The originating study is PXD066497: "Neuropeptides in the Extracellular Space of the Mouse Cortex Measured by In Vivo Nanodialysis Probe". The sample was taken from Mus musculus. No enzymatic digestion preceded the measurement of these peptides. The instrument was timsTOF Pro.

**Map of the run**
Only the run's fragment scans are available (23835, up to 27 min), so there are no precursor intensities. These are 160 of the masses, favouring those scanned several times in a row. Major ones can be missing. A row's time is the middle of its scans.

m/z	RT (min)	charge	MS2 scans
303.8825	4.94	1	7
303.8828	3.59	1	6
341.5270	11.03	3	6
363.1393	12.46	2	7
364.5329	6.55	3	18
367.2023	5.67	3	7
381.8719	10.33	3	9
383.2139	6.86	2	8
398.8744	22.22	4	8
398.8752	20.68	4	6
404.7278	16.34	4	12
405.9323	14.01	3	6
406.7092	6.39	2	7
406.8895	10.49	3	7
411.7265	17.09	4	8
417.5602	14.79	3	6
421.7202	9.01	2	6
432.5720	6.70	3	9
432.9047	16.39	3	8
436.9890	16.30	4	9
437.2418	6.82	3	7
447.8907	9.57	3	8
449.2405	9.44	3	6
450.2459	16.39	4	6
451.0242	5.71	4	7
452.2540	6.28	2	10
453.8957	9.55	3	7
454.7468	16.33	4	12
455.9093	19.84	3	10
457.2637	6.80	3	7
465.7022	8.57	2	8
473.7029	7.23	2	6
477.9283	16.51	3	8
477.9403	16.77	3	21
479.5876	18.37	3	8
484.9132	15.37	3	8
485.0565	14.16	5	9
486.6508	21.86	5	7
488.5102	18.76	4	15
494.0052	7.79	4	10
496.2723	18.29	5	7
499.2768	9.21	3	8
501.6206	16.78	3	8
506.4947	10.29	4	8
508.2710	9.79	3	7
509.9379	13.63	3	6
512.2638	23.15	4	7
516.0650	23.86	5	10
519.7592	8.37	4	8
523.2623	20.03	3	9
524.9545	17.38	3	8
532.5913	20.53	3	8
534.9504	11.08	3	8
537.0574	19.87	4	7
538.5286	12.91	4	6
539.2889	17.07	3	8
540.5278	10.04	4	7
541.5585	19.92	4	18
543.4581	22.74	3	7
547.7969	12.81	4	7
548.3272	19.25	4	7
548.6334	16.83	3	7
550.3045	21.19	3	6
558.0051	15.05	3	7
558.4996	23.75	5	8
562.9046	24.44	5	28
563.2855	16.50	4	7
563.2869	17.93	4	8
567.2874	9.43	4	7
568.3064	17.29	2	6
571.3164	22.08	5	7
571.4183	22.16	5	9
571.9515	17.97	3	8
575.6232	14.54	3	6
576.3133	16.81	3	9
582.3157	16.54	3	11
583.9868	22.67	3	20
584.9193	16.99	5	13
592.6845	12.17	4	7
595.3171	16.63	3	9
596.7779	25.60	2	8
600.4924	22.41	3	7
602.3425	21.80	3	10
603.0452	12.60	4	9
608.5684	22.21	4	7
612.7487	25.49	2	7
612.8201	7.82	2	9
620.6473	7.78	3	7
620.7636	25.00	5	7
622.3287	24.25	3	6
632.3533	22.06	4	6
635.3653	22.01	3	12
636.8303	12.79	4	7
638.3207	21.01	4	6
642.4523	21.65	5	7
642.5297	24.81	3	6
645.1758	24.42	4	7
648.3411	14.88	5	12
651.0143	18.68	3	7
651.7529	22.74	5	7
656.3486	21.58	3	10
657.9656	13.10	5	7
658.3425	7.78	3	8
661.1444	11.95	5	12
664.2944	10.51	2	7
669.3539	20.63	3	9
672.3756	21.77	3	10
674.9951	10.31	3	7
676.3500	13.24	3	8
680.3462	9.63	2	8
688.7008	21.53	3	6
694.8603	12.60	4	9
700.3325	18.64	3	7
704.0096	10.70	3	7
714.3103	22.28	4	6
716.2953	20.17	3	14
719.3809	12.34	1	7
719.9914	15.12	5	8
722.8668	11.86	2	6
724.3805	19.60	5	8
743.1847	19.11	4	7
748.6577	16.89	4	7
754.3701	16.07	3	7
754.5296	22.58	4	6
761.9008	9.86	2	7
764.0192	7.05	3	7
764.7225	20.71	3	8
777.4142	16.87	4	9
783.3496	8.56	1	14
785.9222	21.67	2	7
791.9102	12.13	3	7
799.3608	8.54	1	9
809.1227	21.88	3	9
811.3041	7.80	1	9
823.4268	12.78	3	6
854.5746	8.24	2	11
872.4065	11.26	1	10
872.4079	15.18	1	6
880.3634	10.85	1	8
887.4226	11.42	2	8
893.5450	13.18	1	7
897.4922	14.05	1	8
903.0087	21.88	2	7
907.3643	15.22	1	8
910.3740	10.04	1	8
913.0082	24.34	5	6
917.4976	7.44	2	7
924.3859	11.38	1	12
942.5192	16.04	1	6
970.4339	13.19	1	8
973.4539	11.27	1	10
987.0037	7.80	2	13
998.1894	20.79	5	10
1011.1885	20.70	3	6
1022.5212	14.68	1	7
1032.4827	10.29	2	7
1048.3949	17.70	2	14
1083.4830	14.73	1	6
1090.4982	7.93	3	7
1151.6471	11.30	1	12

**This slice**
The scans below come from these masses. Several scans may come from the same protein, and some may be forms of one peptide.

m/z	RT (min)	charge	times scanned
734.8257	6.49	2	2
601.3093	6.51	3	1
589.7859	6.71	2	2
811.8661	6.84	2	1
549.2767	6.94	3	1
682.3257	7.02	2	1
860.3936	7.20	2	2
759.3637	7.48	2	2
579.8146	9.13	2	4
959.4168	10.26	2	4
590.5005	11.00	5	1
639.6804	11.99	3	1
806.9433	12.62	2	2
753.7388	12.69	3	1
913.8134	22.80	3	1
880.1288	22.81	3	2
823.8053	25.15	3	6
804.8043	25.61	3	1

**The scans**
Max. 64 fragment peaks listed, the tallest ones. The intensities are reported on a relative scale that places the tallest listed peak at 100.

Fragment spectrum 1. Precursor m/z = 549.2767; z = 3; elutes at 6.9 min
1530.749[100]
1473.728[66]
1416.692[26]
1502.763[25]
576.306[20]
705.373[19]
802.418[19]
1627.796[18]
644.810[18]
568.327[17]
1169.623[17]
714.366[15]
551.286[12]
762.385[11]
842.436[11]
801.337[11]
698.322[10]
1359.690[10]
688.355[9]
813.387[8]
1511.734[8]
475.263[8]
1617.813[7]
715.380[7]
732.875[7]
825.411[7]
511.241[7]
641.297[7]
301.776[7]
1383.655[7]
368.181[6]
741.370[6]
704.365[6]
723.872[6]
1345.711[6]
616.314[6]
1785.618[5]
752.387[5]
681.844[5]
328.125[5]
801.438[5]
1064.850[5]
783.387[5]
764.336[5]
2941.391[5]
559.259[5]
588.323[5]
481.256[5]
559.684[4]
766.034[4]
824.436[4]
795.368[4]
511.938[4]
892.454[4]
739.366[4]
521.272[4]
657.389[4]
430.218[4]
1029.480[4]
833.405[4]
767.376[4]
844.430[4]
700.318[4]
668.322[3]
Annotated peaks: b7 at 551.286; b16(2+) at 616.314; b9-NH3 at 688.355; b9 at 705.373; b10 at 762.385; y11 at 813.387; b18 at 1359.690; b19 at 1416.692; b20 at 1473.728; b21 at 1530.749
Sequence: KGPGPGGPGGAGGARGGAGGGP
Certainty: good, 90%
Further peaks fit a co-eluting peptide: KQLQSEQPQTAAARS, charge 3, m/z 548.29; its peaks: y5 at 475.263; y6 at 576.306; y7 at 704.365; b7 at 842.436

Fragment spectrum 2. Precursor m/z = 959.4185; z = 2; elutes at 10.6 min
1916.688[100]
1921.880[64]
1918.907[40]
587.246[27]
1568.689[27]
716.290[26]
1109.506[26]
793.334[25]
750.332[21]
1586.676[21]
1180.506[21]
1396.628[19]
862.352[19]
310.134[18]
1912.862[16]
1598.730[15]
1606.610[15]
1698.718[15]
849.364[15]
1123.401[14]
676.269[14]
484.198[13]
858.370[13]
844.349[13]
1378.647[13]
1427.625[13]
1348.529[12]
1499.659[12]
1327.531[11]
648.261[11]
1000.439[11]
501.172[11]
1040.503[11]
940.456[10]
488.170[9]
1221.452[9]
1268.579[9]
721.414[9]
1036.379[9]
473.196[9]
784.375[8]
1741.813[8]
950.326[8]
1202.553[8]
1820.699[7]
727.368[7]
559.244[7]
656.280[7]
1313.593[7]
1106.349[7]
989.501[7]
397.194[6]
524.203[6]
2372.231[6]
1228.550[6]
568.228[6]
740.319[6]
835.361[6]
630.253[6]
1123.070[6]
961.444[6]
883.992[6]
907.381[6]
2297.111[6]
Annotated peaks: b5 at 488.170; b6 at 587.246; y7 at 676.269; b7 at 716.290; b15(2+) at 750.332; b17-H2O(2+) at 849.364; b17(2+) at 858.370; b10 at 1040.503; b11-H2O at 1109.506; y12 at 1202.553; b13 at 1313.593; b15 at 1499.659; b16-H2O at 1568.689; b16 at 1586.676; y16 at 1598.730; b17-NH3 at 1698.718
Sequence: DCTPAVEKPVSDADASEPS
Certainty: firm, 99%

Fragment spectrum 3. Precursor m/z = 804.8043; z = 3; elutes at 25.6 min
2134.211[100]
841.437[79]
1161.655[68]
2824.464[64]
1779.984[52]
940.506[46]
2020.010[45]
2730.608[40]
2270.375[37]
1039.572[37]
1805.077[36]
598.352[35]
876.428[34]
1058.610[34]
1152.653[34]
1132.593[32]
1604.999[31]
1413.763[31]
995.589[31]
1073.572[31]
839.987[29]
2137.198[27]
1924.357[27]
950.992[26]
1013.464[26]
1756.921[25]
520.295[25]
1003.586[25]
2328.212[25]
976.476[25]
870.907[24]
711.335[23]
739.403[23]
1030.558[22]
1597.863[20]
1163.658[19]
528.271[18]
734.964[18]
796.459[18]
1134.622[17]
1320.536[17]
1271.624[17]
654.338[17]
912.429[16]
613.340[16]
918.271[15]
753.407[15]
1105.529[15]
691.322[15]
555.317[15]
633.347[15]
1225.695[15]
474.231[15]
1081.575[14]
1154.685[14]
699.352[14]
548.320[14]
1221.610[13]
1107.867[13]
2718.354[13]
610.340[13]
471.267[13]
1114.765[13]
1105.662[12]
Annotated peaks: b10(2+) at 520.295; b6 at 598.352; internal PTLNEV at 654.338; b16(2+) at 839.987; b8 at 841.437; b9 at 940.506; b19(2+) at 995.589; y9 at 1003.586; b10 at 1039.572; b21-H2O(2+) at 1058.610; b11 at 1152.653; y11 at 1161.655; b21 at 2134.211
Sequence: ASKPTLNEVVIVSAIRTPIGSFL
Certainty: good, 90%

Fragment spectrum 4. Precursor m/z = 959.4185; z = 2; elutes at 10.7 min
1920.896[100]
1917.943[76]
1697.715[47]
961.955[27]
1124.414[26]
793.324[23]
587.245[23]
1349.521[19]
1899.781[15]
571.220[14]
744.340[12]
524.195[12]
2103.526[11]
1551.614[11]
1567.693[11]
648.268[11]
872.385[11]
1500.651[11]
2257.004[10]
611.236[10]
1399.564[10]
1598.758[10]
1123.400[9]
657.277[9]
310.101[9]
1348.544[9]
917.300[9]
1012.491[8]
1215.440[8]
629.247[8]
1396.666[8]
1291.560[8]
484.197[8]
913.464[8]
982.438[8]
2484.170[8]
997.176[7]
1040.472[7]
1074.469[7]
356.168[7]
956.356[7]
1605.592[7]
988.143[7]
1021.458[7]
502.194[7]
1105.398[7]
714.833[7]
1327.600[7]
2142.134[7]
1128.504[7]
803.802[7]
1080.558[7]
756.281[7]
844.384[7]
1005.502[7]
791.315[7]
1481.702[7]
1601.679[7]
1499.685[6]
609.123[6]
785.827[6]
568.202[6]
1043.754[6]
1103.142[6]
The same precursor as scan 2 and at about the same time. The peaks in common include scan 2's b6, b15 and y16.
Annotated peaks: b6 at 587.245; b14(2+) at 714.833; y8 at 791.315; b8 at 844.384; y11 at 1074.469; b15 at 1499.685; y16 at 1598.758; b17-H2O at 1697.715
Sequence: DCTPAVEKPVSDADASEPS
Certainty: good, 90%

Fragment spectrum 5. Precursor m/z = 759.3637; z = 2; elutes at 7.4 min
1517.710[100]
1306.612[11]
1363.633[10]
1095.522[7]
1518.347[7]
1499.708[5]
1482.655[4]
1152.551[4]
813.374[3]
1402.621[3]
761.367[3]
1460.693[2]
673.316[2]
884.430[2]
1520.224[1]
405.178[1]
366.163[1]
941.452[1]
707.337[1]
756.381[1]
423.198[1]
Annotated peaks: b6 at 423.198; b19(2+) at 673.316; y10 at 756.381; y12 at 884.430; y13 at 941.452; y15 at 1095.522; y16 at 1152.551; y18 at 1306.612; y19 at 1363.633; y20 at 1460.693; parent at 1517.710
Sequence: GPGPGGPGGAGGARGGAGGGP
Certainty: good, 90%

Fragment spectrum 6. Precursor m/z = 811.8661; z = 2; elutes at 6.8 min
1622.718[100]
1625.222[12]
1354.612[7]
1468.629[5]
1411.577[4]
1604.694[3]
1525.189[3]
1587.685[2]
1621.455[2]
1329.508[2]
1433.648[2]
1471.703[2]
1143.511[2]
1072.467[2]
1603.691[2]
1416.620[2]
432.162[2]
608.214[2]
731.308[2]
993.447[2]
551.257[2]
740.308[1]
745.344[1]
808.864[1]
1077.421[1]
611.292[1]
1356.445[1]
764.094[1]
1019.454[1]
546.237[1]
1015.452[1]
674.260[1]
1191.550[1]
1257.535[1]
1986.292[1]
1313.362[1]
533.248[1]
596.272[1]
Annotated peaks: b8-H2O at 533.248; b8 at 551.257; y10 at 731.308; b21(2+) at 745.344; y13 at 1015.452; y14 at 1072.467; y15 at 1143.511; b17 at 1191.550; y17 at 1257.535; y18 at 1354.612; y20 at 1468.629; b21-H2O at 1471.703; parent at 1622.718
Sequence: GPGGPGGAGGARGGAGGGPSGD
Certainty: good, 90%

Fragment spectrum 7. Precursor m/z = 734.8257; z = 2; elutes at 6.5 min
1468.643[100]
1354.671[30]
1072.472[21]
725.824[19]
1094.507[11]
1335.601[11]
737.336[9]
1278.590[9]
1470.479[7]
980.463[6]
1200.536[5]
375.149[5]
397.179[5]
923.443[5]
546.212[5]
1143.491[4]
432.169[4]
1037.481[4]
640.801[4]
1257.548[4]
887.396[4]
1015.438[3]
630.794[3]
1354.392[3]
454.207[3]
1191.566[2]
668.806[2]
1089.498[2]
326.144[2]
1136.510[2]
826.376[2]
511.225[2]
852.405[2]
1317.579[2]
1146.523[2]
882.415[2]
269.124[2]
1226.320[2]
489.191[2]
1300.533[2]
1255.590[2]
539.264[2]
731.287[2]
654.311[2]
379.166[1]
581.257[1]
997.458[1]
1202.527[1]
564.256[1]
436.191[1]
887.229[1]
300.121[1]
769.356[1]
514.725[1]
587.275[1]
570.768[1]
Against scan 6, the neutral mass is about 154.08 Da lighter. Shared peaks include that scan's y13, y14, y15 and y17. Moved by the same mass: that scan's b8 to 397.179 (b6 here), b17 to 1037.481 (b15 here), y18 to 1200.536 (y16 here).
Annotated peaks: b4 at 269.124; b5 at 326.144; y4 at 375.149; b6-H2O at 379.166; b6 at 397.179; y5 at 432.169; b7-H2O at 436.191; b7 at 454.207; y6 at 489.191; b8 at 511.225; y7 at 546.212; b9-H2O at 564.256; b17-H2O(2+) at 587.275; b18-H2O(2+) at 630.794; y18-H2O(2+) at 668.806; parent-H2O(2+) at 725.824; y10 at 731.287; b12 at 852.405; y11 at 887.396; b13 at 923.443; b14 at 980.463; y13-H2O at 997.458; y13 at 1015.438; b15 at 1037.481; y14 at 1072.472; b16 at 1094.507; y15 at 1143.491; b17 at 1191.566; y16 at 1200.536; y17 at 1257.548; b18 at 1278.590; b19-H2O at 1317.579; b19 at 1335.601; parent at 1468.643
Sequence: GGPGGAGGARGGAGGGPSGD
Certainty: firm, 99%

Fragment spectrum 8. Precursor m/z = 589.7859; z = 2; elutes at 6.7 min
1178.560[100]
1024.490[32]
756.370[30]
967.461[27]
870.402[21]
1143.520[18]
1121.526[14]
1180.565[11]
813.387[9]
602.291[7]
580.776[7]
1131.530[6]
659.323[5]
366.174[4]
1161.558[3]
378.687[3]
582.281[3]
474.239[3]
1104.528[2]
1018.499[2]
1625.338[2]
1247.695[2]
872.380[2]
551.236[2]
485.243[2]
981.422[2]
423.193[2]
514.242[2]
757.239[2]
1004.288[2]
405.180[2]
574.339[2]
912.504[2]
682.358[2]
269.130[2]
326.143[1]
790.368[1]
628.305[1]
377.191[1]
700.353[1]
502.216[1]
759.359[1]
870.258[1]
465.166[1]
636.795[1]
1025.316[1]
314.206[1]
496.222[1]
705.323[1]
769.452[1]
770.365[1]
Compared with scan 5, the neutral mass is about 339.16 Da lighter. Recurring here: scan 5's b6. Shifted by that mass: that scan's y13 to 602.291 (y8 here), y15 to 756.370 (y10 here), y16 to 813.387 (y11 here), y18 to 967.461 (y13 here), y19 to 1024.490 (y14 here).
Annotated peaks: b5 at 366.174; y10(2+) at 378.687; b6-H2O at 405.180; b6 at 423.193; y6 at 474.239; parent-H2O(2+) at 580.776; y8 at 602.291; y9 at 659.323; b10 at 705.323; y10 at 756.370; y11 at 813.387; y12 at 870.402; b13-H2O at 872.380; y13 at 967.461; y14 at 1024.490; y15-NH3 at 1104.528; y15 at 1121.526; parent at 1178.560
Sequence: GPGPGGPGGAGGARGG
Certainty: firm, 99%

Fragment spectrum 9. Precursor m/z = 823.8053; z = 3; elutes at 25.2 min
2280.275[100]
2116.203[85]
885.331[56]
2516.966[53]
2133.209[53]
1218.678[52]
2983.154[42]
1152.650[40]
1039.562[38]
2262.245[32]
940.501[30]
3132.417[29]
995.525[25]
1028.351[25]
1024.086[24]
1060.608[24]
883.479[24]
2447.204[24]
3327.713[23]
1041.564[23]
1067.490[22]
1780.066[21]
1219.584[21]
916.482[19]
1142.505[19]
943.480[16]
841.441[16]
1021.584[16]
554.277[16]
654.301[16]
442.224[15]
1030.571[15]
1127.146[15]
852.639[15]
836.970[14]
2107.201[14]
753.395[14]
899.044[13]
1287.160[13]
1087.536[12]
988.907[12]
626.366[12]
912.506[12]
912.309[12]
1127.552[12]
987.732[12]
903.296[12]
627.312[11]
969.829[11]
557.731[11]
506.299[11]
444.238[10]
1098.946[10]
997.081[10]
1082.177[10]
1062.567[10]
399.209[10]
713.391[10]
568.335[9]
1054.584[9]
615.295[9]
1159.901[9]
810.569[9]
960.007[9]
Compared with scan 3, the neutral mass is about 57.00 Da heavier. Recurring here: scan 3's b8, b9, b10 and b11. Moved by the same mass, divided by the ion's charge: scan 3's b19(2+) to 1024.086 (b20(2+) here), y9 to 1060.608 (y10 here), y11 to 1218.678 (y12 here).
Annotated peaks: internal NEVV at 442.224; b12(2+) at 626.366; b8 at 841.441; a9 at 912.506; b9 at 940.501; b10-H2O at 1021.584; b20(2+) at 1024.086; b10 at 1039.562; y10 at 1060.608; b11 at 1152.650; y12 at 1218.678; b17 at 1780.066; b21-H2O at 2116.203
Sequence: ASKPTLNEVVIVSAIRTPIGSFLG
Certainty: good, 90%

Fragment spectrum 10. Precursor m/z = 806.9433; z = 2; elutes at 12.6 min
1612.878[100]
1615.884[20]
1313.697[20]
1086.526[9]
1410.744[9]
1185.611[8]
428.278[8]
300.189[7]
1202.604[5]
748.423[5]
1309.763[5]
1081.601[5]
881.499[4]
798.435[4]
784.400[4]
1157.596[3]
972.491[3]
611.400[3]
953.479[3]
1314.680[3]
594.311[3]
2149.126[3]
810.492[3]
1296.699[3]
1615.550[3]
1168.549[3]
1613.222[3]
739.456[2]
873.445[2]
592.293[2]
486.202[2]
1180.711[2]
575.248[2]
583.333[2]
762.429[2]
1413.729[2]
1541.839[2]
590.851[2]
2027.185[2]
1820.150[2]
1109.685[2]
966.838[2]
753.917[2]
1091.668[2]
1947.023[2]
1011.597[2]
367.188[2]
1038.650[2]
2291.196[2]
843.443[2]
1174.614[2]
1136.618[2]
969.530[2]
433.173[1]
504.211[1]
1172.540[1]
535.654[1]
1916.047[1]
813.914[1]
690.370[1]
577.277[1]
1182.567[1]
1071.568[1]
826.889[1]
Annotated peaks: y3 at 300.189; b4 at 433.173; b5-H2O at 486.202; b5 at 504.211; b6 at 575.248; y11(2+) at 590.851; b14-NH3(2+) at 753.917; b14(2+) at 762.429; parent-NH3(2+) at 798.435; b9 at 972.491; y9 at 1038.650; b10 at 1086.526; y10 at 1109.685; y11 at 1180.711; b11 at 1185.611; y12 at 1309.763; b12 at 1313.697; b13 at 1410.744; parent at 1612.878
Sequence: MTAEAAQRLNVKPLA
Certainty: firm, 99%

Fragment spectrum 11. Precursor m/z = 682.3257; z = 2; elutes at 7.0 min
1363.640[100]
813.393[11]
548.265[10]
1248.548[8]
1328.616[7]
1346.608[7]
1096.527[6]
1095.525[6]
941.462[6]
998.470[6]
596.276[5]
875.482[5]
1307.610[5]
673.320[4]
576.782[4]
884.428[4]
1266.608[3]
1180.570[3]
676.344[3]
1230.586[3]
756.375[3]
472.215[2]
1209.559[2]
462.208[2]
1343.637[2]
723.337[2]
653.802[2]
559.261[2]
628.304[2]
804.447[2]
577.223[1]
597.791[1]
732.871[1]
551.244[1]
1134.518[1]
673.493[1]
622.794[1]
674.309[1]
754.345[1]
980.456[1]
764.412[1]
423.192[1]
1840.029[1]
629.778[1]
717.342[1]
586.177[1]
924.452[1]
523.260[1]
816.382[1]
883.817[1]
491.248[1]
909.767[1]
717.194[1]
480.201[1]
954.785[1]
Against scan 5, this peptide measures about 154.08 Da lighter. The peaks in common include that scan's y10, y12, y13 and y15. Moved by the same mass, divided by the ion's charge: that scan's b19(2+) to 596.276 (b17(2+) here), y16 to 998.470 (y14 here), y19 to 1209.559 (y17 here).
Annotated peaks: b6 at 423.192; b7-H2O at 462.208; y7 at 472.215; a8 at 523.260; y15(2+) at 548.265; b8 at 551.244; b16-NH3(2+) at 559.261; y16(2+) at 576.782; b17(2+) at 596.276; y8 at 628.304; y18(2+) at 653.802; parent-H2O(2+) at 673.320; y10 at 756.375; y11 at 813.393; y12 at 884.428; y13 at 941.462; y14 at 998.470; y15 at 1095.525; y15 isotope at 1096.527; b16 at 1134.518; y17 at 1209.559; b18-H2O at 1230.586; parent at 1363.640
Sequence: GPGGPGGAGGARGGAGGGP
Certainty: firm, 99%

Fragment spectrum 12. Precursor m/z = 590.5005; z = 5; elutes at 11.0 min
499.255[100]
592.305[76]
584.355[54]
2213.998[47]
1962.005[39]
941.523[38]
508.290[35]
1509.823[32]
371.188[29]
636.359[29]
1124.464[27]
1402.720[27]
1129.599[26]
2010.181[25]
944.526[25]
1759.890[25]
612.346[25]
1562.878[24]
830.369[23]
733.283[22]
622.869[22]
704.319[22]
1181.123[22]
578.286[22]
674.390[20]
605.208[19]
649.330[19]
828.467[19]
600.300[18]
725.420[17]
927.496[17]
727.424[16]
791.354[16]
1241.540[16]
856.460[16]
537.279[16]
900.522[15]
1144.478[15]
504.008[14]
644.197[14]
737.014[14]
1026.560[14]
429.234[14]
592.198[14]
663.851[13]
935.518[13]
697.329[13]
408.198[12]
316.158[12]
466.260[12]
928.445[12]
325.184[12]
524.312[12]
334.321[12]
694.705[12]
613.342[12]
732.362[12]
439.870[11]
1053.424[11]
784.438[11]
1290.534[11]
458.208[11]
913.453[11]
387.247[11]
Annotated peaks: none made
Sequence: no confident match

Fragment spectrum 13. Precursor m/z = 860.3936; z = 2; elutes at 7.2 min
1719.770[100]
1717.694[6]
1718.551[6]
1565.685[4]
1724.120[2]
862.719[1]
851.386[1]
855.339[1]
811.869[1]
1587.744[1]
Annotated peaks: y22(2+) at 811.869; parent-H2O(2+) at 851.386; y21 at 1565.685; parent at 1719.770
Sequence: PGPGGPGGAGGARGGAGGGPSGD
Certainty: tentative, 60%

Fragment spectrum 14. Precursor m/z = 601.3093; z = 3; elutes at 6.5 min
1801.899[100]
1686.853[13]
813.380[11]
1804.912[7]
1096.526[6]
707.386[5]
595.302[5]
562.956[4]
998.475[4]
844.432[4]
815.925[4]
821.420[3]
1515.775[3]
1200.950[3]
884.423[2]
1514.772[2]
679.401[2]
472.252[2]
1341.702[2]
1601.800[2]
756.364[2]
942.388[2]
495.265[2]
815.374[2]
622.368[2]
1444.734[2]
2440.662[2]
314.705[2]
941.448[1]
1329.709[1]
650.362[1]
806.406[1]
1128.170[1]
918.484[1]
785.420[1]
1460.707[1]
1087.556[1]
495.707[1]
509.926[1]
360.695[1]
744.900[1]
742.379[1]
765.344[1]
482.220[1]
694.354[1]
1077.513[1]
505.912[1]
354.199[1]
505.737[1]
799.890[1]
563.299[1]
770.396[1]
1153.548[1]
Relative to scan 1, this peptide measures about 156.10 Da heavier. Shared peaks include scan 1's y11. Shifted by that mass, divided by the ion's charge: that scan's b7 to 707.386 (b8 here), b10 to 918.484 (b11 here), b16(2+) to 694.354 (b17(2+) here), b18 to 1515.775 (b19 here), b21 to 1686.853 (b22 here).
Annotated peaks: b8(2+) at 354.199; b12(2+) at 495.265; parent-H2O(3+) at 595.302; b7 at 650.362; b17(2+) at 694.354; b8 at 707.386; y10 at 756.364; b21-H2O(2+) at 806.406; y11 at 813.380; b10-NH3 at 844.432; y12 at 884.423; b11 at 918.484; y13 at 941.448; y14 at 998.475; b18 at 1444.734; y20 at 1460.707; b19 at 1515.775; b22 at 1686.853; parent at 1801.899
Sequence: RKGPGPGGPGGAGGARGGAGGGP
Certainty: firm, 99%

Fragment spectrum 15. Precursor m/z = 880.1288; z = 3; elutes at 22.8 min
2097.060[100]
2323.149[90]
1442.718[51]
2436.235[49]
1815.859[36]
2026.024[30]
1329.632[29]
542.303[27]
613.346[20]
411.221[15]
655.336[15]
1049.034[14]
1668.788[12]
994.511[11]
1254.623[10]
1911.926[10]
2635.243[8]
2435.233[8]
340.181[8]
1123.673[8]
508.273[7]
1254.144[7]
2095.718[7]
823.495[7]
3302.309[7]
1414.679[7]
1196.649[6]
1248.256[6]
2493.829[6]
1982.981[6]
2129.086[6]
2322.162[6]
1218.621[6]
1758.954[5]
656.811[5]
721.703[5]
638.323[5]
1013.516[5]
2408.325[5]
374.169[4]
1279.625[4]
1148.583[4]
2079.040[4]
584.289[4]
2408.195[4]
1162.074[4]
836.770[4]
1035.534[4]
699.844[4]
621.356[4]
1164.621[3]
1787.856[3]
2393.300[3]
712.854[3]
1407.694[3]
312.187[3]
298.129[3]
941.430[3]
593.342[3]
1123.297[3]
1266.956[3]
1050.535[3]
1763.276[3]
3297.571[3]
Annotated peaks: internal PEF at 374.169; internal IAPE at 411.221; internal PIAPE at 508.273; y6 at 613.346; internal PIAPEI at 621.356; b11-NH3(2+) at 656.811; b12-H2O(2+) at 712.854; y8 at 823.495; b8-H2O at 994.511; b17(2+) at 1013.516; b18(2+) at 1049.034; b20(2+) at 1162.074; y11 at 1196.649; b21(2+) at 1218.621; b22(2+) at 1254.144; b11 at 1329.632; b12 at 1442.718; b15 at 1815.859; y18-NH3 at 1911.926; b17 at 2026.024; b18-H2O at 2079.040; b18 at 2097.060; b20 at 2323.149; b21 at 2436.235
Sequence: YKVRYTNSSTEIPEFPIAPEIAL
Certainty: good, 90%

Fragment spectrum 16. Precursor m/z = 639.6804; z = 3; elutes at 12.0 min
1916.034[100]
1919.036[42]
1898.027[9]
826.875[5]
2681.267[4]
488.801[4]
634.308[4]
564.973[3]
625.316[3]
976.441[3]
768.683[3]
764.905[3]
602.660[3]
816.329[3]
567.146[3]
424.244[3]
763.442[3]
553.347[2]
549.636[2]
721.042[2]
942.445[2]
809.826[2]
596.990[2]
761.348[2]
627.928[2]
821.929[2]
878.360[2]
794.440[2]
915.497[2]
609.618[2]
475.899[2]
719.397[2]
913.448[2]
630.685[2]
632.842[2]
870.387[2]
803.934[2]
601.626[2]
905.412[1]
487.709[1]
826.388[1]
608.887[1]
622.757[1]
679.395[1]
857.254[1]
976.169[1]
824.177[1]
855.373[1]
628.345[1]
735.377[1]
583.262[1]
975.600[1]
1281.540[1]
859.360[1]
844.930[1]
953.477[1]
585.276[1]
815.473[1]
Annotated peaks: y7(2+) at 424.244; b13-NH3(2+) at 625.316; y12(2+) at 679.395; y17(2+) at 915.497; b10 at 942.445; y8 at 975.600
Sequence: STSANVDVAPKPVYRASR-[Amidated]
Certainty: tentative, 60%

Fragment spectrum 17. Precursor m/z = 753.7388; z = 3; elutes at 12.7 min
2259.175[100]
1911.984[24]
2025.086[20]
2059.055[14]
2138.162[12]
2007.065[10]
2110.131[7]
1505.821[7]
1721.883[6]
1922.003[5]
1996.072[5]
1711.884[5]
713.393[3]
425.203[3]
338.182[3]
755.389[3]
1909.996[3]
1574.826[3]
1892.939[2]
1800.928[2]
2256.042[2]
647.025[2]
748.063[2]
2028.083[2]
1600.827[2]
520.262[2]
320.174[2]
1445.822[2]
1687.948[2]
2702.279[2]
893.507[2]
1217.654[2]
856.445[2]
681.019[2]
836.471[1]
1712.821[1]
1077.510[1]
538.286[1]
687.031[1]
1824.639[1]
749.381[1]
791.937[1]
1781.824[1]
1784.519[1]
Annotated peaks: none made
Sequence: unassigned

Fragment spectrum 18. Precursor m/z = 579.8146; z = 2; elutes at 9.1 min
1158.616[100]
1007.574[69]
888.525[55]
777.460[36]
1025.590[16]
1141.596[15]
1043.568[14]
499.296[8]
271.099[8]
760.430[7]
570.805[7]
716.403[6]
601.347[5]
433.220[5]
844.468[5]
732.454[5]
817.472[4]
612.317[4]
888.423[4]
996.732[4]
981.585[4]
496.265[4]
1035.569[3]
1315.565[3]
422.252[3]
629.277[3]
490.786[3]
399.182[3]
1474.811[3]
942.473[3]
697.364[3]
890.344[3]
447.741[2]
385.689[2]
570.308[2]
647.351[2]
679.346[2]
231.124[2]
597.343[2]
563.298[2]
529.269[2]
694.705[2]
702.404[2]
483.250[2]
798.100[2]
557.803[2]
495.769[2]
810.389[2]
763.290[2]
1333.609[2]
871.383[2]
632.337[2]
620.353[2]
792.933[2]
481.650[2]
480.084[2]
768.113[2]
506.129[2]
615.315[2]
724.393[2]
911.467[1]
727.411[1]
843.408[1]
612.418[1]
Annotated peaks: y2 at 271.099; b3 at 433.220; b4-NH3 at 529.269; parent-H2O(2+) at 570.805; b5 at 647.351; b6 at 760.430; b7 at 888.525; b8-H2O at 1007.574; b8 at 1025.590; parent at 1158.616
Sequence: FERLTLKHD
Certainty: fair, 75%

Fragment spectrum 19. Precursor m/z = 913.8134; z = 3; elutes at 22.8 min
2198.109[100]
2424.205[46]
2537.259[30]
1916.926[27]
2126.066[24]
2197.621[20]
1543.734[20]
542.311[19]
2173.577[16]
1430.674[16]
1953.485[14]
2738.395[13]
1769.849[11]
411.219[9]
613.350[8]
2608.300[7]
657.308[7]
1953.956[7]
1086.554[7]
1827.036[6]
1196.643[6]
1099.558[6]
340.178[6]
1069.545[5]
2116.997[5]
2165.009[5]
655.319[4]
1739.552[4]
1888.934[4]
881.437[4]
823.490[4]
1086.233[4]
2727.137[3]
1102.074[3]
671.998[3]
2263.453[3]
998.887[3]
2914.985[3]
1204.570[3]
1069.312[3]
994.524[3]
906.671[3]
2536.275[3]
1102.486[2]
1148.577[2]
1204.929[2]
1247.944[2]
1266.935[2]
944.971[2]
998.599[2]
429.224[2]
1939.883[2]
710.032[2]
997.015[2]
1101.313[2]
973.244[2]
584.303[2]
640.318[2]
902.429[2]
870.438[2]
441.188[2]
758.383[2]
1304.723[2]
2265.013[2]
Relative to scan 15, the neutral mass is about 101.05 Da heavier. Shared peaks include scan 15's y6, y8 and y11. Moved by the same mass, divided by the ion's charge: that scan's b11 to 1430.674 (b12 here), b15 to 1916.926 (b16 here), b18 to 2198.109 (b19 here), b18(2+) to 1099.558 (b19(2+) here), b20 to 2424.205 (b21 here).
Annotated peaks: internal IAPE at 411.219; y5 at 542.311; internal PEFPI at 584.303; y6 at 613.350; y8 at 823.490; b19(2+) at 1099.558; y11 at 1196.643; b12 at 1430.674; b13 at 1543.734; b15 at 1769.849; a16 at 1888.934; b16 at 1916.926; b19 at 2198.109; b21 at 2424.205; b22 at 2537.259; b23 at 2608.300
Sequence: TYKVRYTNSSTEIPEFPIAPEIAL
Certainty: good, 90%

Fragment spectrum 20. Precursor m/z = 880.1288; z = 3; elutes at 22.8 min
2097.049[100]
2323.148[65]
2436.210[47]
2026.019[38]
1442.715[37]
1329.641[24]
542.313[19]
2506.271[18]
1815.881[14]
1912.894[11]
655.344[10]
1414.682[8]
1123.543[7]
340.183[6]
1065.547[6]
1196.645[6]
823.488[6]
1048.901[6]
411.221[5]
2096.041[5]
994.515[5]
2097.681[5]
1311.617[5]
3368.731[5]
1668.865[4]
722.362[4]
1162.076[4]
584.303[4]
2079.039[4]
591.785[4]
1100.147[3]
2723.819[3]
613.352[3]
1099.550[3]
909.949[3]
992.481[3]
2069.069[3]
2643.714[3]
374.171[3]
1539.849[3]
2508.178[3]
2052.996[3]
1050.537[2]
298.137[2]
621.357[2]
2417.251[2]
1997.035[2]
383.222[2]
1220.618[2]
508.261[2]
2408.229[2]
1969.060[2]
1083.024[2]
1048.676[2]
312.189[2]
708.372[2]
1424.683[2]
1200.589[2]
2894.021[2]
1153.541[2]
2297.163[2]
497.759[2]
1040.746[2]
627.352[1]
Same precursor as scan 15 and at about the same time. The peaks in common include that scan's b17, b18, b20, b20(2+), b21, y6, y8 and y11.
Annotated peaks: internal APE at 298.137; internal EIP at 340.183; internal PEF at 374.171; internal IAPE at 411.221; b8-H2O(2+) at 497.759; y5 at 542.313; internal PEFPI at 584.303; b10-H2O(2+) at 591.785; y6 at 613.352; internal PIAPEI at 621.357; internal PEFPIA at 655.344; y8 at 823.488; b8-H2O at 994.515; b9 at 1099.550; b20(2+) at 1162.076; y11 at 1196.645; b10 at 1200.589; b11-H2O at 1311.617; b11 at 1329.641; b12-H2O at 1424.683; b12 at 1442.715; y14 at 1539.849; b15 at 1815.881; b17 at 2026.019; a18 at 2069.069; b18-H2O at 2079.039; b18 at 2097.049; b20 at 2323.148; a21 at 2408.229; b21 at 2436.210
Sequence: YKVRYTNSSTEIPEFPIAPEIAL
Certainty: good, 90%

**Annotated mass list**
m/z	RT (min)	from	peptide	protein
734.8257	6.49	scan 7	GGPGGAGGARGGAGGGPSGD	Nrgn
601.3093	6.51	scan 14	RKGPGPGGPGGAGGARGGAGGGP	Nrgn
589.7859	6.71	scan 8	GPGPGGPGGAGGARGG	Nrgn
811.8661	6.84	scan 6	GPGGPGGAGGARGGAGGGPSGD	Nrgn
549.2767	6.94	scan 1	KGPGPGGPGGAGGARGGAGGGP	Nrgn
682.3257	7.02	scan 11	GPGGPGGAGGARGGAGGGP	Nrgn
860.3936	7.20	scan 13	PGPGGPGGAGGARGGAGGGPSGD (uncertain)	Nrgn, if the peptide is right
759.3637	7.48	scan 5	GPGPGGPGGAGGARGGAGGGP	Nrgn
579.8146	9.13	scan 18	FERLTLKHD (uncertain)	Ftl1, if the peptide is right
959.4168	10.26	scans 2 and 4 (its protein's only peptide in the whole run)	DCTPAVEKPVSDADASEPS	Gorasp2 (rests on one peptide)
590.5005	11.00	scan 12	not assigned	-
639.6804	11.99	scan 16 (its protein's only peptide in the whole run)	STSANVDVAPKPVYRASR-[Amidated] (uncertain)	Ccdc7a, if the peptide is right (rests on one peptide)
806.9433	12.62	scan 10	MTAEAAQRLNVKPLA	Acat1
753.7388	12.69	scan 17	not assigned	-
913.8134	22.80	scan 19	TYKVRYTNSSTEIPEFPIAPEIAL	Eloc
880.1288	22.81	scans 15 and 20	YKVRYTNSSTEIPEFPIAPEIAL	Eloc
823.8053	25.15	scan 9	ASKPTLNEVVIVSAIRTPIGSFLG	Acat1
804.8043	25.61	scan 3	ASKPTLNEVVIVSAIRTPIGSFL	Acat1

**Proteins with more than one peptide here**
- Scans 1, 5, 6, 7, 8, 11 and 14: 7 peptides of Neurogranin (Nrgn, P60761). These scans cover residues 53-78 of its 78 residues. Scan 13 may belong here too.
- Scans 3, 9 and 10: 3 peptides of Acetyl-CoA acetyltransferase, mitochondrial (Acat1, Q8QZT1). These scans cover residues 31-54 and 293-307 of its 424 residues.
- Scans 15, 19 and 20: 2 peptides of Elongin-C (Eloc, P83940). These scans cover residues 78-101 of its 112 residues.